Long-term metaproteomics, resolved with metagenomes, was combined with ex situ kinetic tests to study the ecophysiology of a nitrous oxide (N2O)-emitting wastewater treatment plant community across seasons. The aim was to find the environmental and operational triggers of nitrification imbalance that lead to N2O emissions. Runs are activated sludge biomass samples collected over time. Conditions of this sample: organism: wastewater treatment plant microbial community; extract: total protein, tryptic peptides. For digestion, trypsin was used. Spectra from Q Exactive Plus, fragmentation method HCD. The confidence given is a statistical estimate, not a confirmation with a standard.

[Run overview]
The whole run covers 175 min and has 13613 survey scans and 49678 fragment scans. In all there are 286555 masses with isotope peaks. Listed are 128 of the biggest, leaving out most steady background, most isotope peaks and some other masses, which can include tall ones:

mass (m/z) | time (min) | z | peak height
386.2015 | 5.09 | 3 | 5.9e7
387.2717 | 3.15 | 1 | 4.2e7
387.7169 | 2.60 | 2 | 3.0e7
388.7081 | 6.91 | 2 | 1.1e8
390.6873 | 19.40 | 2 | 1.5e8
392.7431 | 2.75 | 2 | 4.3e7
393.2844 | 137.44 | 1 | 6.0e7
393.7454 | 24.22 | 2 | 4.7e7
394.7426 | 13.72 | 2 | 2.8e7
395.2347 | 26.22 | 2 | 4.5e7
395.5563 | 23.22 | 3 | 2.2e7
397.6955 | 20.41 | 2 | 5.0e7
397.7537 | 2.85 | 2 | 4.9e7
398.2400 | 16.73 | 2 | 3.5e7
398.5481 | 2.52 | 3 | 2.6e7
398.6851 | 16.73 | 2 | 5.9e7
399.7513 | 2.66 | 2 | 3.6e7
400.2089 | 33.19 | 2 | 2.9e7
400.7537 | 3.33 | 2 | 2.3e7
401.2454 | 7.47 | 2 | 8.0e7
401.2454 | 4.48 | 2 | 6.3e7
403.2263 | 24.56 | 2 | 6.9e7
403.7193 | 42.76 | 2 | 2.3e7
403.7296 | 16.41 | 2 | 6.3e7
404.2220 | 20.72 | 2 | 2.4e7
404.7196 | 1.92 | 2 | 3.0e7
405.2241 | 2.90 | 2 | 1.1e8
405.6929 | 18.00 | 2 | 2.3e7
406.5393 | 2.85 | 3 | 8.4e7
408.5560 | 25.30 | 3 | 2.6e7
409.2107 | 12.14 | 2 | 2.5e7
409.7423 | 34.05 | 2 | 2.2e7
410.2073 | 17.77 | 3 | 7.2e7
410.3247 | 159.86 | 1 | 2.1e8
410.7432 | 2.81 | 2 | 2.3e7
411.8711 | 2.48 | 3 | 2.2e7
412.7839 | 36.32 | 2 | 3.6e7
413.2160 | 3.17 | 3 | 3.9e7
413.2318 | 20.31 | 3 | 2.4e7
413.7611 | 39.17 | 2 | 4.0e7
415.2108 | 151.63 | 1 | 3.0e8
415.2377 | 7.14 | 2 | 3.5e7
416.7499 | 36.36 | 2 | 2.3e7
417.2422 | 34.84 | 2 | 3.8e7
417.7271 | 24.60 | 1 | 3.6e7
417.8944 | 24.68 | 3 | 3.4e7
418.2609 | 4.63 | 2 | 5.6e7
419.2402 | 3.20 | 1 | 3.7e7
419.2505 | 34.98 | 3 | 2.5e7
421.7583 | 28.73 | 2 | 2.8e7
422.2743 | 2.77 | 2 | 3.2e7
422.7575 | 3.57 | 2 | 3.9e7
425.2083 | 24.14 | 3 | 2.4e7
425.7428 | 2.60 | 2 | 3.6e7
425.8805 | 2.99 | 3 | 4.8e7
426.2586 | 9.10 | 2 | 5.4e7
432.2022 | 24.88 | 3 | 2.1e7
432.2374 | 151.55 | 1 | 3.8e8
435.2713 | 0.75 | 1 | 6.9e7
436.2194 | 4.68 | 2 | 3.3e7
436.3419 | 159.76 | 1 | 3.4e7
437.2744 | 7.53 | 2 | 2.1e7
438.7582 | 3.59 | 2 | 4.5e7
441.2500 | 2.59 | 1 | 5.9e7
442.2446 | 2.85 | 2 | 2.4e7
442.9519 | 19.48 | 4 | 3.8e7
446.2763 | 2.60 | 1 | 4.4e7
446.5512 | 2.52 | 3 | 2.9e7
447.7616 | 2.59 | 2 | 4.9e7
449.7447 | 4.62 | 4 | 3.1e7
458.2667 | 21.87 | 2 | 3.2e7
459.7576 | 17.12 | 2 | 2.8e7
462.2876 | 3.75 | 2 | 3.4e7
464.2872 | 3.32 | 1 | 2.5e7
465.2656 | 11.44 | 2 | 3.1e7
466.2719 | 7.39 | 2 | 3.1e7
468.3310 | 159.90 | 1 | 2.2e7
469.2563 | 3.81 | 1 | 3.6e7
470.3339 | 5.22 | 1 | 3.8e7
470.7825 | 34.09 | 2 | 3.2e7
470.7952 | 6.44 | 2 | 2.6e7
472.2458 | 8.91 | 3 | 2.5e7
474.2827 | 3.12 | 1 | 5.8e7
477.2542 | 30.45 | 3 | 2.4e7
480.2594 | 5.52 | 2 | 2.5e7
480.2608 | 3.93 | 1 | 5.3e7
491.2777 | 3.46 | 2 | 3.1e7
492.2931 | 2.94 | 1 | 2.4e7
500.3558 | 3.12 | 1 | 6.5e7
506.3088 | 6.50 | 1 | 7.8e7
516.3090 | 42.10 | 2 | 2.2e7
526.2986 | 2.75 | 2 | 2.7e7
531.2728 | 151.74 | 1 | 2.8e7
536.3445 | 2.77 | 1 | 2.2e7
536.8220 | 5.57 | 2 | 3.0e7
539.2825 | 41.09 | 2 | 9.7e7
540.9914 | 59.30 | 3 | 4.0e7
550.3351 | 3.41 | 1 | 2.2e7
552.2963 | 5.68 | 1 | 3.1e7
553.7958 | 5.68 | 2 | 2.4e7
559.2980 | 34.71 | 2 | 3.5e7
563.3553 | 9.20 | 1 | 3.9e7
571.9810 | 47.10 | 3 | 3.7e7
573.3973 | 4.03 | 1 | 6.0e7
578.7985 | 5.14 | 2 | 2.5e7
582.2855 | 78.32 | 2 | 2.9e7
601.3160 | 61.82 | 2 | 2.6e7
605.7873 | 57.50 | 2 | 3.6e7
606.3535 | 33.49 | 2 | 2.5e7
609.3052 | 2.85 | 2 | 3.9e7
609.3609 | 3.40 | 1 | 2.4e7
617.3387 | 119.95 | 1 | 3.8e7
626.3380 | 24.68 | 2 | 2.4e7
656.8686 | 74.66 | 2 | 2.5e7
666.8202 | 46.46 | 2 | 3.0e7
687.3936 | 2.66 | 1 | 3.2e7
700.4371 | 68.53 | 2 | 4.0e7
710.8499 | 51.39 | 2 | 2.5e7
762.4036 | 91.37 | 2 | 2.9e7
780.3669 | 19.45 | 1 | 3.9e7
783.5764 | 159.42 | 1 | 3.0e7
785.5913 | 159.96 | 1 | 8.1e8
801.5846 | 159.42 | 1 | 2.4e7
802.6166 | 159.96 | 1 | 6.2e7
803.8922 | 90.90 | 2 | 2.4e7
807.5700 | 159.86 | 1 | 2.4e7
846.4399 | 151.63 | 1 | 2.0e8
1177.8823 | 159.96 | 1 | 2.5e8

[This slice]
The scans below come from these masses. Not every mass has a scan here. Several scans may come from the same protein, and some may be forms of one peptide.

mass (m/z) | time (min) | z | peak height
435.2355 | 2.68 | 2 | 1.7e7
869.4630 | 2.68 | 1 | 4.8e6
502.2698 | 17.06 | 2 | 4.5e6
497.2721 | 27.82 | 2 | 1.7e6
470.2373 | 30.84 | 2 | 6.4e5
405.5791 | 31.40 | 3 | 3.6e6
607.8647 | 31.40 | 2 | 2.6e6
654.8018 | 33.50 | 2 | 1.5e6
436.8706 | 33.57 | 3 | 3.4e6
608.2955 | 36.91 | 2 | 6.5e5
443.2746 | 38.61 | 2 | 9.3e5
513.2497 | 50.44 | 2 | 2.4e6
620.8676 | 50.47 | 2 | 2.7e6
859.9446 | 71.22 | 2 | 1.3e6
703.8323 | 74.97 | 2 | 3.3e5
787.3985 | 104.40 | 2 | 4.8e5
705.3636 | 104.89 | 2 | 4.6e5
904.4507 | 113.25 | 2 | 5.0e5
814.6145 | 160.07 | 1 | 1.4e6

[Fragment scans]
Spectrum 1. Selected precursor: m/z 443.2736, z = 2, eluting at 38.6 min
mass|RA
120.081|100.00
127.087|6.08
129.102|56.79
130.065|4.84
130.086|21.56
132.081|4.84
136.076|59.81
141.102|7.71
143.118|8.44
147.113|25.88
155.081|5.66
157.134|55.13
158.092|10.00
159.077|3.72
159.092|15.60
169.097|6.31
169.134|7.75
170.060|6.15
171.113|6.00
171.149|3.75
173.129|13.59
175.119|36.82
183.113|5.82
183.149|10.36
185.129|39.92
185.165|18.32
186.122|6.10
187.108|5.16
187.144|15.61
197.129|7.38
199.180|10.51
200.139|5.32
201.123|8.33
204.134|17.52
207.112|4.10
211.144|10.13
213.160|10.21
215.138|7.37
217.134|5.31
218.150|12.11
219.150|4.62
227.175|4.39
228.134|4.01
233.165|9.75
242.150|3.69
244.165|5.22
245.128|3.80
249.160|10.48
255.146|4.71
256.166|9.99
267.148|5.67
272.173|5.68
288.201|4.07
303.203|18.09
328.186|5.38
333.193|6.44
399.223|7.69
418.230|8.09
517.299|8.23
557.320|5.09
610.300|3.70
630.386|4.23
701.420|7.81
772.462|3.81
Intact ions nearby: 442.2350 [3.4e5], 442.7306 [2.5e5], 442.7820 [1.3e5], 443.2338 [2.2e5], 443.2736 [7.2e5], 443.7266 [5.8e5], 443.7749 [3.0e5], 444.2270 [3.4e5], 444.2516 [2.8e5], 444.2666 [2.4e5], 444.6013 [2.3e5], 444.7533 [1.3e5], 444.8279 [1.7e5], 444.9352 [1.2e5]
Matches:
1. LAALVDVGK - 0.99
Source protein: Nitrite reductase (E4Q23_18920, A0ABX1U2H9, Candidatus Accumulibacter)
Marked peaks: y1-H2O 129.102, y1-NH3 130.086, y1 147.113, a2 157.134, b2 185.129, y2-H2O 186.122, y2-NH3 187.108, y2 204.134, b3 256.166, y3 303.203, int LVD 328.186, int ALVD 399.223, y4 418.230, y5 517.299, y6 630.386, y7 701.420, y8 772.462

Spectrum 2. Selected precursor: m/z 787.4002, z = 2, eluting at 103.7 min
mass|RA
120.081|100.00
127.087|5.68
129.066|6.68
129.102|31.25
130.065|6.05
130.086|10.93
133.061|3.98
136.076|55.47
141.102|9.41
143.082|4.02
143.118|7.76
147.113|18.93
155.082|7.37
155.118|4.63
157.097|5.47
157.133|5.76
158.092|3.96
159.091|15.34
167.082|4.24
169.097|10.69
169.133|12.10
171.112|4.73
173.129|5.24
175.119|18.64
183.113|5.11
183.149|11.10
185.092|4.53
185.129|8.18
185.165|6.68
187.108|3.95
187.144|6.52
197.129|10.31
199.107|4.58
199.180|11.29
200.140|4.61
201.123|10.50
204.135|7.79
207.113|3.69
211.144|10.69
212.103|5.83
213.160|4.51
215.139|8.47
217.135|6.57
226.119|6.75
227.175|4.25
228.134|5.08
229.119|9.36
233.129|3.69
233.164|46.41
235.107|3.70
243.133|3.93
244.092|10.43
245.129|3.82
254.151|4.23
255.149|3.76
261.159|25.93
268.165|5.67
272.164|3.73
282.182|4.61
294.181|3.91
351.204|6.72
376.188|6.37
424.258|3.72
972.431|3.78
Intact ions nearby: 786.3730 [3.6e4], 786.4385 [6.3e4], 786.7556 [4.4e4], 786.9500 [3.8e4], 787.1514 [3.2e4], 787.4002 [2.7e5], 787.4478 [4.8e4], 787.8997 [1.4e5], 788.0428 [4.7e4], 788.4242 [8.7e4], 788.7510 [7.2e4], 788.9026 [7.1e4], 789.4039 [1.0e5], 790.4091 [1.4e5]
Matches:
1. FLLDLGYNTGEFGK - 0.90
Source protein: Arylsulfatase (E4Q23_04085, A0ABX1TS31, Candidatus Accumulibacter)
Marked peaks: imm F 120.081, y1-H2O 129.102, y1-NH3 130.086, imm Y 136.076, int LG-CO 143.118, y1 147.113, int LG 171.112, y2-NH3 187.108, int LL-CO 199.180, int LD-CO 201.123, y2 204.135, int LL 227.175, int LD 229.119, a2 233.164, b2 261.159, y3 351.204, y9 972.431

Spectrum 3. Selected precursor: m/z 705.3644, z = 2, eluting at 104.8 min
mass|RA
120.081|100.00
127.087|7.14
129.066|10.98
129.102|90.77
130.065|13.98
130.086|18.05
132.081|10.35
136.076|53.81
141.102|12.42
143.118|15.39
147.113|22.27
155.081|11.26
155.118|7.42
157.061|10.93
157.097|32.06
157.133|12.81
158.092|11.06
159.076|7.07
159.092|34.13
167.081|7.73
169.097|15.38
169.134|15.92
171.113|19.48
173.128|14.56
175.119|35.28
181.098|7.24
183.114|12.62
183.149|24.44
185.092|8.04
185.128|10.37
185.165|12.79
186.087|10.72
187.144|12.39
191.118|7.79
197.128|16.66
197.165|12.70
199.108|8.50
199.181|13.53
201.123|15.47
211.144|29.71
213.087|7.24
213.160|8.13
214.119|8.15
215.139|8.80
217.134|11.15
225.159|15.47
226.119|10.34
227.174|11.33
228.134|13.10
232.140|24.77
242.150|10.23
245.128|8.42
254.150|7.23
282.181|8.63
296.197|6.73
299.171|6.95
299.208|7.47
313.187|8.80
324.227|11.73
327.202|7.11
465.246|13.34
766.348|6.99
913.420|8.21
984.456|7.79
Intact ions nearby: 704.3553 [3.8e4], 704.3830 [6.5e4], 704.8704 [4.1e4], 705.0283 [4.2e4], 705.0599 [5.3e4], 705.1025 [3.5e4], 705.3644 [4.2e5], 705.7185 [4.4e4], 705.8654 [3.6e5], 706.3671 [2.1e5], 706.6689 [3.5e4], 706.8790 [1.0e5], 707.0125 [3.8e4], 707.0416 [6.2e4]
Matches:
1. GVVGLAFWDNGFK - 0.99
Source protein: C4-dicarboxylate-binding periplasmic protein (dctP, A0A084Y6G2, Candidatus Accumulibacter)
Marked peaks: imm F 120.081, a2 129.102, y1-NH3 130.086, y1 147.113, b2 157.097, imm W 159.092, int GLA 242.150, b4 313.187, y4 465.246, y6 766.348, y7 913.420, y8 984.456

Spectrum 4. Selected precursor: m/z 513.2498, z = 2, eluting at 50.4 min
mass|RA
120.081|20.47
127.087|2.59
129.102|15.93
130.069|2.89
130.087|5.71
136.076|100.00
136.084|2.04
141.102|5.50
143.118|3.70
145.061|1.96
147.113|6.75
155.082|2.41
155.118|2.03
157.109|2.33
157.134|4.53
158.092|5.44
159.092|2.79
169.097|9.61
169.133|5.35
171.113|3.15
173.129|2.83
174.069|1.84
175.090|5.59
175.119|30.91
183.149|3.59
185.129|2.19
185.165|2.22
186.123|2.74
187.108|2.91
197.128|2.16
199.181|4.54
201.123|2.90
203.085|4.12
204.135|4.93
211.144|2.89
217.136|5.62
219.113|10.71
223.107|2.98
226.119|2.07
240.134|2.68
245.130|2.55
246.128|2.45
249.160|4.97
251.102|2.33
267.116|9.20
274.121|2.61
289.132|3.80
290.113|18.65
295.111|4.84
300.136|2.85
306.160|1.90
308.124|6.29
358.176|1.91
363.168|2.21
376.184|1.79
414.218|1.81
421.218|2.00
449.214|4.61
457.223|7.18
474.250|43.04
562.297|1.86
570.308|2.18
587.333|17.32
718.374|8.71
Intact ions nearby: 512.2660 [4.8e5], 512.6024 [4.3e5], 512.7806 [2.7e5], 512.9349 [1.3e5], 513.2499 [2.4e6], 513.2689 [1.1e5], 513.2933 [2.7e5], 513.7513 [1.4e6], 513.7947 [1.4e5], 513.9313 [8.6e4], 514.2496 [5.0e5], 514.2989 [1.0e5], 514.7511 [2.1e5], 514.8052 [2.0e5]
Matches:
1. GSYMLPAMR - 0.99
Source protein: a variant or close relative of 3-ketoacyl-CoA thiolase (ACCUM_2222, A0A5S4ES12, Candidatus Accumulibacter)
Marked peaks: imm Y 136.076, int PA-CO 141.102, b2 145.061, y1-H2O 157.109, y1-NH3 158.092, int PA 169.097, int AM-CO 175.090, y1 175.119, int LP-CO 183.149, int AM 203.085, int LP 211.144, int ML-CO 217.136, int SY-CO 223.107, int ML 245.130, int SY 251.102, int YM-CO 267.116, y2-NH3 289.132, b3-H2O 290.113, int YM 295.111, int PAM 300.136, y2 306.160, b3 308.124, y4-NH3 457.223, y4 474.250, y5-NH3 570.308, y5 587.333, y6 718.374

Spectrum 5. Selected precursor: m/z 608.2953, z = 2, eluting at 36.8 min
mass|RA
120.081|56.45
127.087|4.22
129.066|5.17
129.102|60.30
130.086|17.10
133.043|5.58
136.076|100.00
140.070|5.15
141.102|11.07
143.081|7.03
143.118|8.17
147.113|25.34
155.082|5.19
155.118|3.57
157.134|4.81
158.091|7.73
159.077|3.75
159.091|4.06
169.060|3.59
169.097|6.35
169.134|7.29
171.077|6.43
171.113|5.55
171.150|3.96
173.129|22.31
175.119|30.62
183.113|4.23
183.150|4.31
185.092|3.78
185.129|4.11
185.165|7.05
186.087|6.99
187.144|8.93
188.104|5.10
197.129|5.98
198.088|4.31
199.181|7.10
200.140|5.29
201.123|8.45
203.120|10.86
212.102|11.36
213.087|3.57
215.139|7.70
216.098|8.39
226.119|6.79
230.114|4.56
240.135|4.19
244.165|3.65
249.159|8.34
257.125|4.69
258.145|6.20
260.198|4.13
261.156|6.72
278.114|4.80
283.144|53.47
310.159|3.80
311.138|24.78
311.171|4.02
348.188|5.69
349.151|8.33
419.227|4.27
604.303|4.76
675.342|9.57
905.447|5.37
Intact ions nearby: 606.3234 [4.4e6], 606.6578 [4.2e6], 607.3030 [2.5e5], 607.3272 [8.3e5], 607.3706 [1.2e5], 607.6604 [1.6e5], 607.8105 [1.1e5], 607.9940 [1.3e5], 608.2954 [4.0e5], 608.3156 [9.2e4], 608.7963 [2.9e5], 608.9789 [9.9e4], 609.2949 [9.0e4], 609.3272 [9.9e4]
Matches:
1. YFMVAANASNK - 0.99
Source protein: Nitrite reductase (E4Q23_18920, A0ABX1U2H9, Candidatus Accumulibacter)
Marked peaks: imm F 120.081, y1-H2O 129.102, y1-NH3 130.086, imm Y 136.076, int AA 143.081, int VA-CO 143.118, y1 147.113, int AN-CO 158.091, int AS 159.077, int VA 171.113, int AN 186.087, int AAN 257.125, y2 261.156, a2 283.144, b2 311.138, y3 348.188, y4 419.227, y6 604.303, y7 675.342, y9 905.447

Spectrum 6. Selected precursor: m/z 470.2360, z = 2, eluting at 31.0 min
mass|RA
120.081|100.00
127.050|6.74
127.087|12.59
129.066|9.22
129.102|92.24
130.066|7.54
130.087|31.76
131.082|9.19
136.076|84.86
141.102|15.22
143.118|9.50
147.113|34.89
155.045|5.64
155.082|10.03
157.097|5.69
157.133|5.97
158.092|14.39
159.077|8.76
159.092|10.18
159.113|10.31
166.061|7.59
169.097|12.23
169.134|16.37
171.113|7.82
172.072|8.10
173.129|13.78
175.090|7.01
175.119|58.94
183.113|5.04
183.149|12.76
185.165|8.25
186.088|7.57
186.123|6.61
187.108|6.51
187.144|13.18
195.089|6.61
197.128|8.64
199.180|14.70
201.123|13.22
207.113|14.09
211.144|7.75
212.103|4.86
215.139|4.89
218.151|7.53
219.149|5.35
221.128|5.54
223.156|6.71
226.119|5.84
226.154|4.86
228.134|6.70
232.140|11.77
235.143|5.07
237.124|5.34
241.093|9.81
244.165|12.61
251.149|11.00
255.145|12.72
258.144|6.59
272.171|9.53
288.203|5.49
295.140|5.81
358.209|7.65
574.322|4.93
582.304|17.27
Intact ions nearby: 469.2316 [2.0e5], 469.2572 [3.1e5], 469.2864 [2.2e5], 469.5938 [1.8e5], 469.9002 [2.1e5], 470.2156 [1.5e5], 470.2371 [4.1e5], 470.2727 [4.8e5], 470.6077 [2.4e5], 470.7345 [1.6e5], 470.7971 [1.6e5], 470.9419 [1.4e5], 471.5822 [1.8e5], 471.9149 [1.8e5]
Matches:
1. GNSVYFPR - 0.45
2. something else - 0.55
Source protein: Ribonuclease R (rnr, A0A2T5IK59, Nitrosomonas ureae), if the peptide is right
Marked peaks: imm F 120.081, imm Y 136.076, b2-NH3 155.045, y1-NH3 158.092, b2 172.072, y1 175.119, b3-H2O 241.093, y2-NH3 255.145, y2 272.171, y4 582.304

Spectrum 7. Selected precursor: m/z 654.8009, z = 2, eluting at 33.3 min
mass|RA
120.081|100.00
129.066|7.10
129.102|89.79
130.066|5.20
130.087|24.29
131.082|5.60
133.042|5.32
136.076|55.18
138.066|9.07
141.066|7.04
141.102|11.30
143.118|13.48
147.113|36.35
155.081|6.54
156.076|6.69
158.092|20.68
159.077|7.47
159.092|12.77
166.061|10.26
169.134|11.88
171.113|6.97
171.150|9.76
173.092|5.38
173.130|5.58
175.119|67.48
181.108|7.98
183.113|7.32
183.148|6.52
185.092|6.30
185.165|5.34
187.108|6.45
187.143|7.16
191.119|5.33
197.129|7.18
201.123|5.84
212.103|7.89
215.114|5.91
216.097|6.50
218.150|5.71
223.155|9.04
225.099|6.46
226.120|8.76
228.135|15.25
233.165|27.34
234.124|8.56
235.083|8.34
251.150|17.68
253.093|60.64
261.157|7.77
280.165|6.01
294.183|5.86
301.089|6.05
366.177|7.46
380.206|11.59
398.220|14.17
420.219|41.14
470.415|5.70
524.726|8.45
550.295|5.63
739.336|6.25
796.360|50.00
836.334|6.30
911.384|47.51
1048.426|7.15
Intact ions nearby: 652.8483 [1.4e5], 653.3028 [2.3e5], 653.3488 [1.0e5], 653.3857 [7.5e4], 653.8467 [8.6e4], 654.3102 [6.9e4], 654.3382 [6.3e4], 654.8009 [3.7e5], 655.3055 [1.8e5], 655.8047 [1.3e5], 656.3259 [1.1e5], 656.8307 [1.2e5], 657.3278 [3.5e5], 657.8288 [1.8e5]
Matches:
1. FLHDGGFDSTGR - 0.99
Source protein: Nitrite reductase (E4Q23_18920, A0ABX1U2H9, Candidatus Accumulibacter)
Marked peaks: imm F 120.081, int TG-CO 131.082, int TG-H2O 141.066, y1-NH3 158.092, int TG 159.077, y1 175.119, y2-NH3 215.114, int LH-CO 223.155, int HD-CO 225.099, a2 233.165, int LH 251.150, int HD 253.093, b2 261.157, int LHD 366.177, b3-H2O 380.206, b3 398.220, y4 420.219, y10(2+) 524.726, y7 739.336, y8 796.360, y9 911.384

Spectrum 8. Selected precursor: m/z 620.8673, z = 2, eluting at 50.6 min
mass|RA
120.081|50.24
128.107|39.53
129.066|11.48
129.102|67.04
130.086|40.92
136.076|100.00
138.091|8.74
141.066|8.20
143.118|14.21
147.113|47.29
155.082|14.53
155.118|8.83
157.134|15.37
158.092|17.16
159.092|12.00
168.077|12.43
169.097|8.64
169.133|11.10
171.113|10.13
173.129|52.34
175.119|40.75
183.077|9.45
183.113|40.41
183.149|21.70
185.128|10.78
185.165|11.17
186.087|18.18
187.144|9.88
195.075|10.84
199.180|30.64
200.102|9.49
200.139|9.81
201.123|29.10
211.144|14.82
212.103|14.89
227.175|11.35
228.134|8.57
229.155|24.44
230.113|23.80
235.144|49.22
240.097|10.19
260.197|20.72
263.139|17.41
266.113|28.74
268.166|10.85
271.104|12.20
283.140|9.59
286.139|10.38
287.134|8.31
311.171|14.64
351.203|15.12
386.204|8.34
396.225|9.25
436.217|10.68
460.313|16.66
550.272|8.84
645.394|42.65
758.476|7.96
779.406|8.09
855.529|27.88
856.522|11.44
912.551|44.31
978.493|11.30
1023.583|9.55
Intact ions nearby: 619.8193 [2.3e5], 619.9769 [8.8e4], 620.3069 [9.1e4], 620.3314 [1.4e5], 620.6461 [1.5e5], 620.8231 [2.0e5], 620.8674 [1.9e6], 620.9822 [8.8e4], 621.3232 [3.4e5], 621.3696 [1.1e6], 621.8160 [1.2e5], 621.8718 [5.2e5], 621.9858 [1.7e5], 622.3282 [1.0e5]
Matches:
1. VTQGPIGQSLLK - 0.99
Source protein: C4-dicarboxylate-binding periplasmic protein (dctP, A0A084Y6G2, Candidatus Accumulibacter)
Marked peaks: y1-H2O 129.102, y1-NH3 130.086, y1 147.113, a2 173.129, b2-H2O 183.113, b2 201.123, y2 260.197, int GPI 268.166, int QGP 283.140, int TQG 287.134, b3-H2O 311.171, b4 386.204, int QGPI 396.225, y4 460.313, y6 645.394, y7 758.476, y8 855.529, y9 912.551, y10-NH3 1023.583

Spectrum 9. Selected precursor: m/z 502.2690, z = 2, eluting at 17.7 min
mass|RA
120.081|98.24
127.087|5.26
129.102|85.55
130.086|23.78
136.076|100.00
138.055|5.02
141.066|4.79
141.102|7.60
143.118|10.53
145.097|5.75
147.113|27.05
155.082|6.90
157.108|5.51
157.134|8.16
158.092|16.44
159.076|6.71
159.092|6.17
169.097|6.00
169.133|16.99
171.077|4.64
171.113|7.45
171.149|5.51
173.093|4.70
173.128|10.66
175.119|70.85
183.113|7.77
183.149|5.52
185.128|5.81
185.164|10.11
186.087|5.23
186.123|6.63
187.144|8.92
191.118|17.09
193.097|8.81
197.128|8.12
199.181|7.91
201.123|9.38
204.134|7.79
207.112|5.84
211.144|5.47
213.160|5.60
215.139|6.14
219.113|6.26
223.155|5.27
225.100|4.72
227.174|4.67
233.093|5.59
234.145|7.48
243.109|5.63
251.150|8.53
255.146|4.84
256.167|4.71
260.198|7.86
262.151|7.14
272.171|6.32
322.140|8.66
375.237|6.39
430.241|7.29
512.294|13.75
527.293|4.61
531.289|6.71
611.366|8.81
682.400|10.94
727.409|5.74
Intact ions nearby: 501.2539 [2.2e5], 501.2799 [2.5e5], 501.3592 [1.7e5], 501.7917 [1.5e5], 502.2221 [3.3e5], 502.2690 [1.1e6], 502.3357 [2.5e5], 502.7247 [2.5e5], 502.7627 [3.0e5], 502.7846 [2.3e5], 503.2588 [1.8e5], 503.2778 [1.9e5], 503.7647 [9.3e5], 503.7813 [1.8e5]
Matches:
1. TGYAVHISR - 0.99
Source protein: Nitrite reductase (E4Q23_18920, A0ABX1U2H9, Candidatus Accumulibacter)
Marked peaks: imm Y 136.076, b2-H2O 141.066, y1-H2O 157.108, y1-NH3 158.092, b2 159.076, y1 175.119, y2 262.151, b3 322.140, y3 375.237, y4 512.294, y5 611.366, y6 682.400

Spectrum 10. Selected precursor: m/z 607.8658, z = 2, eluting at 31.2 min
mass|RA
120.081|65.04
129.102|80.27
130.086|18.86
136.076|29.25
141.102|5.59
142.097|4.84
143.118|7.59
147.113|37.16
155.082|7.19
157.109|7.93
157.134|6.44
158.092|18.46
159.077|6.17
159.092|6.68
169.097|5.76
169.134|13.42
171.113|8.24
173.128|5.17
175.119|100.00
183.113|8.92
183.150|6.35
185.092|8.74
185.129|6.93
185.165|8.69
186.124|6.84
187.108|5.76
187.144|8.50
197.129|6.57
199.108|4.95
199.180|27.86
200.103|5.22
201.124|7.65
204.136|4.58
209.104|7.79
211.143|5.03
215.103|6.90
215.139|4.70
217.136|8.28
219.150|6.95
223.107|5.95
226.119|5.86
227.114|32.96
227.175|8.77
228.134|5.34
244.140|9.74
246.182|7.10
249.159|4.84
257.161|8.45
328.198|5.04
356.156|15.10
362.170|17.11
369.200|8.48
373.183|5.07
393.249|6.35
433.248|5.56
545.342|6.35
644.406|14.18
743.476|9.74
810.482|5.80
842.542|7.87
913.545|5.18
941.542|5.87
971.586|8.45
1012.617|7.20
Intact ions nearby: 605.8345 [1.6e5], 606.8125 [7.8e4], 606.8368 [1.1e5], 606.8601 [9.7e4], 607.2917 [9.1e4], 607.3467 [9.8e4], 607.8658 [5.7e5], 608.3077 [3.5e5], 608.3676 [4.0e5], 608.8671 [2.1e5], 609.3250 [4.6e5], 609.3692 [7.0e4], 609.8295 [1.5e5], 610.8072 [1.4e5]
Matches:
1. SREVVVLSAVR - 0.99
Source protein: 3-ketoacyl-CoA thiolase (ACCUM_2222, A0A5S4ES12, Candidatus Accumulibacter)
Marked peaks: y1-H2O 157.109, y1-NH3 158.092, y1 175.119, b2-NH3 227.114, b2 244.140, y2-NH3 257.161, y3-NH3 328.198, b3-NH3 356.156, b3 373.183, y5 545.342, y6 644.406, y7 743.476, y8 842.542, a9 913.545, b9 941.542, y9 971.586

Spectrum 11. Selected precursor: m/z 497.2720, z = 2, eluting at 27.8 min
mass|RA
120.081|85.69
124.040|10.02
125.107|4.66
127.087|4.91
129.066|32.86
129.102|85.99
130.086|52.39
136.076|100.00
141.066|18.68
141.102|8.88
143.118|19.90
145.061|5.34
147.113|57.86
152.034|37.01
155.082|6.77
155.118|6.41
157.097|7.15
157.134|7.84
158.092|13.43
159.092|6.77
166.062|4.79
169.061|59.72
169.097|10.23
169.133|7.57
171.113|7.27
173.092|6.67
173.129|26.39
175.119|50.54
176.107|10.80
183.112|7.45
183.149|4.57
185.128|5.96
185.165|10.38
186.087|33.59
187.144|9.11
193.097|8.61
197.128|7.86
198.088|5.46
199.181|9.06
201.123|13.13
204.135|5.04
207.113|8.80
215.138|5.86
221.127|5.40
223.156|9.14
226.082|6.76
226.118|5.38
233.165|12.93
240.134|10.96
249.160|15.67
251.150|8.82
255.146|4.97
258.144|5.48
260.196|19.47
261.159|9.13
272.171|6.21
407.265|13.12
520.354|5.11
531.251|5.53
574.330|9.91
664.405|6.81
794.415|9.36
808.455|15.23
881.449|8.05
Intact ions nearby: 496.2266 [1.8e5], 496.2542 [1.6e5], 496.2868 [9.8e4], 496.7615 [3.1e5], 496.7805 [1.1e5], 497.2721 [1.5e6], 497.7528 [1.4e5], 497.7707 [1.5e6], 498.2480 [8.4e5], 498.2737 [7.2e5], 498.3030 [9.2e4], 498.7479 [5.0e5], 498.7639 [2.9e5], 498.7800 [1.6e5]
Matches:
1. GQGSGSLFIK - 0.99
Source protein: Nitrite reductase (E4Q23_18920, A0ABX1U2H9, Candidatus Accumulibacter)
Marked peaks: imm F 120.081, y1-H2O 129.102, y1-NH3 130.086, y1 147.113, a2 158.092, b2-NH3 169.061, b2 186.087, b3-NH3 226.082, int GSL-H2O 240.134, int GSL 258.144, y2 260.196, y3 407.265, y4 520.354, y6 664.405, y8 808.455

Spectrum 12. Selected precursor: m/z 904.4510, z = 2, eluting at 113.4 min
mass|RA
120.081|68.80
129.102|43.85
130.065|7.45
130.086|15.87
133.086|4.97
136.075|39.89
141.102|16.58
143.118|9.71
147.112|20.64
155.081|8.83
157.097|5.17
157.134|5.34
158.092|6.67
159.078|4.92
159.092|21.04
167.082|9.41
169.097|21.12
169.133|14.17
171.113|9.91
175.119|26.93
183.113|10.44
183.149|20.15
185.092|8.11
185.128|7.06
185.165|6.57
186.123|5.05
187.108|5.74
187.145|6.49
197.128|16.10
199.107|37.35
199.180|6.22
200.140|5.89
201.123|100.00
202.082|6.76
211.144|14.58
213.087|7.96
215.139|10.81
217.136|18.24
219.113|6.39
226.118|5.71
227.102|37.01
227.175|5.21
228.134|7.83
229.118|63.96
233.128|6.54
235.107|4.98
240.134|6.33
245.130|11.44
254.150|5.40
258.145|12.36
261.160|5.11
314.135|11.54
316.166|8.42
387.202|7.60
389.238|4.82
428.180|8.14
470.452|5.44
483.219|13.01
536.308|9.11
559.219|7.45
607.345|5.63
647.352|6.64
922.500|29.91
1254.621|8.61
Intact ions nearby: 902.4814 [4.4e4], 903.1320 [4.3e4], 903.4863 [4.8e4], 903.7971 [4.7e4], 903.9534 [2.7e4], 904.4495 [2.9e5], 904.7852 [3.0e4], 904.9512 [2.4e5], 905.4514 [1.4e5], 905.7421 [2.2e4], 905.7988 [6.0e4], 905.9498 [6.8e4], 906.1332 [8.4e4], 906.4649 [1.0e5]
Matches:
1. DLVPESNMPAFAFLEK - 0.90
Source protein: Cbb3-type cytochrome c oxidase subunit II (ACCUM_2928, A0A080M009, Candidatus Accumulibacter)
Marked peaks: imm F 120.081, y1-H2O 129.102, y1-NH3 130.086, y1 147.112, a2 201.123, b2 229.118, y2-H2O 258.145, int PES 314.135, int PAF 316.166, int PAFA 387.202, y3 389.238, int PESN 428.180, y4 536.308, int PESNM 559.219, y5 607.345, int PAFAFL 647.352, y8 922.500, y11 1254.621

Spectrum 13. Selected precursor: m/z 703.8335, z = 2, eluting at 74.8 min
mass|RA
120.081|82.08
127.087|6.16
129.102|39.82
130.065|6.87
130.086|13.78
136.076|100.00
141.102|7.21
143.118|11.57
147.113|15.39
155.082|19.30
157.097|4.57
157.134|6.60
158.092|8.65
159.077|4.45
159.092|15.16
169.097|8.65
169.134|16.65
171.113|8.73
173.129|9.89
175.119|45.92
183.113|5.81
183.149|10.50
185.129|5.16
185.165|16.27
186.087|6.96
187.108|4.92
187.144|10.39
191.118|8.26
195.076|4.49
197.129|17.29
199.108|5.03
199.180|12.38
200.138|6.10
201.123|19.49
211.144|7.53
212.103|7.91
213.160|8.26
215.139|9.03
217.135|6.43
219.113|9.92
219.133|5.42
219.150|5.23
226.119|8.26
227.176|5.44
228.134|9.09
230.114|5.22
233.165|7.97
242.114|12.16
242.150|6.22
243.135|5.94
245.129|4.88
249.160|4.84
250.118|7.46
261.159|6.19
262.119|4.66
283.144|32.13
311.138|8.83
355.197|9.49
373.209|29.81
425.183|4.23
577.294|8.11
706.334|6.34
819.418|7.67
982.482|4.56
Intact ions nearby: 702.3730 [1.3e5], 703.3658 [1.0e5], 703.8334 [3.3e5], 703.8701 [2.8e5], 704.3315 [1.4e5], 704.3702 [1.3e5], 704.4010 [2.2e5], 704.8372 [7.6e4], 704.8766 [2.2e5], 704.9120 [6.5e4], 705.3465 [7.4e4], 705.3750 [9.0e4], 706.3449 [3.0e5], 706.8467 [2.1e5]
Matches:
1. YFNYLESSIDR - 0.90
Source protein: Phage tail sheath family protein (E4Q23_10485, A0ABX1TV97, Candidatus Accumulibacter)
Marked peaks: imm F 120.081, imm Y 136.076, y1-NH3 158.092, y1 175.119, a2 283.144, b2 311.138, b3 425.183, y5 577.294, y6 706.334, y7 819.418, y8 982.482

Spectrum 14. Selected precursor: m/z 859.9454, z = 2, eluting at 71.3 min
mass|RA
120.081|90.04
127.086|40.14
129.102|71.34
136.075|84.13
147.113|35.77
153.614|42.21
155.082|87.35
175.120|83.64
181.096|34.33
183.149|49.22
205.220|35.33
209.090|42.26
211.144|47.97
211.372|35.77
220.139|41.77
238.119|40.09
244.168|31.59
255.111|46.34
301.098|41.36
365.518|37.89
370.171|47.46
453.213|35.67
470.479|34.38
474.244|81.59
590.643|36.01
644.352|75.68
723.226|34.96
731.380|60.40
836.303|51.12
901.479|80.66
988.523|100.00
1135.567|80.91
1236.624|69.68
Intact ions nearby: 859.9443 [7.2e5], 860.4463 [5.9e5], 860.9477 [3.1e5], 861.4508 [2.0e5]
Matches:
1. IPGTNTFSGITGVGAGNR - 0.90
Source protein: Outer membrane porin protein 32 (AW09_001167, A0A080LXJ0, Candidatus Accumulibacter)
Marked peaks: imm F 120.081, int PG-CO 127.086, int PG 155.082, y1 175.120, a2 183.149, b2 211.144, int PGTN 370.171, y5 474.244, b7 731.380, y10 901.479, b10 988.523, y12 1135.567, y13 1236.624

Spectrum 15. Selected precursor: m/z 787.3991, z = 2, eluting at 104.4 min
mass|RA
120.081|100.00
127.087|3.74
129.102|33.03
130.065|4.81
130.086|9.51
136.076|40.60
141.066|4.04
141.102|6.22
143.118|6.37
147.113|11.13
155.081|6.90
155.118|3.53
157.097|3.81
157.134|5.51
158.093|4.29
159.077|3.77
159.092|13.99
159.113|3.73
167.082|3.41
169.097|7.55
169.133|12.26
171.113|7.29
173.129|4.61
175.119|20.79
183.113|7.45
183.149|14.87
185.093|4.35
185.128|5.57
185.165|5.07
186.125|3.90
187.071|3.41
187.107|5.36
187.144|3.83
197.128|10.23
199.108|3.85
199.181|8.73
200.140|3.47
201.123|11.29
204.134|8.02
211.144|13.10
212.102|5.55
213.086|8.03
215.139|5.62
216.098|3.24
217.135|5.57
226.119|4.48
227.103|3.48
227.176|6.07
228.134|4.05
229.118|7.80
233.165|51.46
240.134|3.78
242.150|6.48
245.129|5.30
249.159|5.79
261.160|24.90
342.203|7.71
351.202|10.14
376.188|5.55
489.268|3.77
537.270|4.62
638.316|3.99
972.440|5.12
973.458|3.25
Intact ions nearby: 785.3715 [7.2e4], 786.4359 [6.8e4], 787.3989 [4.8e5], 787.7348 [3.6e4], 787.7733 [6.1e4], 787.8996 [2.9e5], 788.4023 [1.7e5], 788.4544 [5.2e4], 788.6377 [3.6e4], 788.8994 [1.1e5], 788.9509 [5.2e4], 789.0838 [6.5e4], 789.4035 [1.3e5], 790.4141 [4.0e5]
The same precursor as scan 2. Recurring here: scan 2's b2, y1, y2, y3 and y9.
Matches:
1. FLLDLGYNTGEFGK - 0.99
Source protein: Arylsulfatase (E4Q23_04085, A0ABX1TS31, Candidatus Accumulibacter)
Marked peaks: imm F 120.081, y1-H2O 129.102, y1-NH3 130.086, imm Y 136.076, int TG-H2O 141.066, int LG-CO 143.118, y1 147.113, int TG 159.077, int LG 171.113, y2-H2O 186.125, int GE 187.071, y2-NH3 187.107, int LL-CO 199.181, int LD-CO 201.123, y2 204.134, int NT 216.098, int LL 227.176, int LD 229.118, a2 233.165, b2 261.160, int LLD 342.203, y3 351.202, b4 489.268, y5 537.270, y6 638.316, y9 972.440

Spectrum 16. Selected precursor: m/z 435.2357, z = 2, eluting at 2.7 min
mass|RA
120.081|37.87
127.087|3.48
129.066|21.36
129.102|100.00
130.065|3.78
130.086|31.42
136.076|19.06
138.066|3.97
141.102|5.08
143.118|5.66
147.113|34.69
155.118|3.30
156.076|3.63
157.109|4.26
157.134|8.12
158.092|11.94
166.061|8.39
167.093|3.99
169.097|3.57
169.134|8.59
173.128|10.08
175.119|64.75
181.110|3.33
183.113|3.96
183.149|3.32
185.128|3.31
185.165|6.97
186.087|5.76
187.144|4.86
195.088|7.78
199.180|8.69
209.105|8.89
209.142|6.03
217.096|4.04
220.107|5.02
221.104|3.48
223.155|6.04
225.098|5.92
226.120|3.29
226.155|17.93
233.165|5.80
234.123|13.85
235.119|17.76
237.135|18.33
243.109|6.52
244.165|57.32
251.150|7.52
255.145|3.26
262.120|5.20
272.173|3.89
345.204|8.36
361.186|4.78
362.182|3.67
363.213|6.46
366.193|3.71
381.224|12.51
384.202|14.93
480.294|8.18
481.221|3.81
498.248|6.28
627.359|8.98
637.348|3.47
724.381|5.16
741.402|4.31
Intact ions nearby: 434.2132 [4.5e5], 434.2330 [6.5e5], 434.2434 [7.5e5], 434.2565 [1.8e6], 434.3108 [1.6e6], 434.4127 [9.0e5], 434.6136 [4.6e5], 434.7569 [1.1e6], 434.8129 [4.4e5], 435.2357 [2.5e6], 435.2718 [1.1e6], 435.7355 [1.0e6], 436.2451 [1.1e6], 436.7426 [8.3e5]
Matches:
1. GANFVHPK - 0.99
Source protein: Nitrite reductase (E4Q23_18920, A0ABX1U2H9, Candidatus Accumulibacter)
Marked peaks: imm F 120.081, b2 129.066, y1-H2O 129.102, y1-NH3 130.086, y1 147.113, b3-H2O 225.098, y2-H2O 226.155, b3 243.109, y2 244.165, int NFV 361.186, b7(2+) 362.182, y3-H2O 363.213, y3 381.224, int FVH 384.202, y4 480.294, int NFVH 498.248, y5 627.359, y6-NH3 724.381, y6 741.402

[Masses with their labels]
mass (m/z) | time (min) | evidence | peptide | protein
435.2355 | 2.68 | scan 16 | GANFVHPK | Nitrite reductase (A0ABX1U2H9)
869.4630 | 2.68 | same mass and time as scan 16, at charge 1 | GANFVHPK | Nitrite reductase (A0ABX1U2H9)
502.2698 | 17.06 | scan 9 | TGYAVHISR | Nitrite reductase (A0ABX1U2H9)
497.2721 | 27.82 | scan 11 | GQGSGSLFIK | Nitrite reductase (A0ABX1U2H9)
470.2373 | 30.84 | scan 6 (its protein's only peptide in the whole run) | GNSVYFPR (only a guess) | rnr, if the peptide is right (rests on one peptide)
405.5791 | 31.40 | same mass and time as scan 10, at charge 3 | SREVVVLSAVR | 3-ketoacyl-CoA thiolase (A0A5S4ES12)
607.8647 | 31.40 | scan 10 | SREVVVLSAVR | 3-ketoacyl-CoA thiolase (A0A5S4ES12)
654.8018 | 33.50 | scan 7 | FLHDGGFDSTGR | Nitrite reductase (A0ABX1U2H9)
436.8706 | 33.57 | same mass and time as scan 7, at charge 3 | FLHDGGFDSTGR | Nitrite reductase (A0ABX1U2H9)
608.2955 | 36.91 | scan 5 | YFMVAANASNK | Nitrite reductase (A0ABX1U2H9)
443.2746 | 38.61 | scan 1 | LAALVDVGK | Nitrite reductase (A0ABX1U2H9)
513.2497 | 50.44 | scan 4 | GSYMLPAMR | a variant or close relative of 3-ketoacyl-CoA thiolase (A0A5S4ES12)
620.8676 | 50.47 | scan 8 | VTQGPIGQSLLK | dctP
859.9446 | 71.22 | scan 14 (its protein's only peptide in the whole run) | IPGTNTFSGITGVGAGNR | Outer membrane porin protein 32 (A0A080LXJ0) (rests on one peptide)
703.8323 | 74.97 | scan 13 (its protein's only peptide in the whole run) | YFNYLESSIDR | Phage tail sheath family protein (A0ABX1TV97) (rests on one peptide)
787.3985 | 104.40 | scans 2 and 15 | FLLDLGYNTGEFGK | Arylsulfatase (A0ABX1TS31)
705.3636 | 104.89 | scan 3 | GVVGLAFWDNGFK | dctP
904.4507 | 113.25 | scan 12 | DLVPESNMPAFAFLEK | Cbb3-type cytochrome c oxidase subunit II (A0A080M009)
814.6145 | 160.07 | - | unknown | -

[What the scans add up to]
- Scans 1, 5, 7, 9, 11 and 16: 6 peptides of Nitrite reductase (E4Q23_18920, A0ABX1U2H9, Candidatus Accumulibacter). These scans cover residues 212-220, 360-382, 393-401, 408-415 and 453-462 of its 579 residues.
- Scans 3 and 8: 2 peptides of C4-dicarboxylate-binding periplasmic protein (dctP, A0A084Y6G2, Candidatus Accumulibacter). These scans cover residues 122-133 and 139-151 of its 337 residues.
- Scans 4 and 10: 2 peptides of 3-ketoacyl-CoA thiolase (ACCUM_2222, A0A5S4ES12, Candidatus Accumulibacter) or of its close relatives.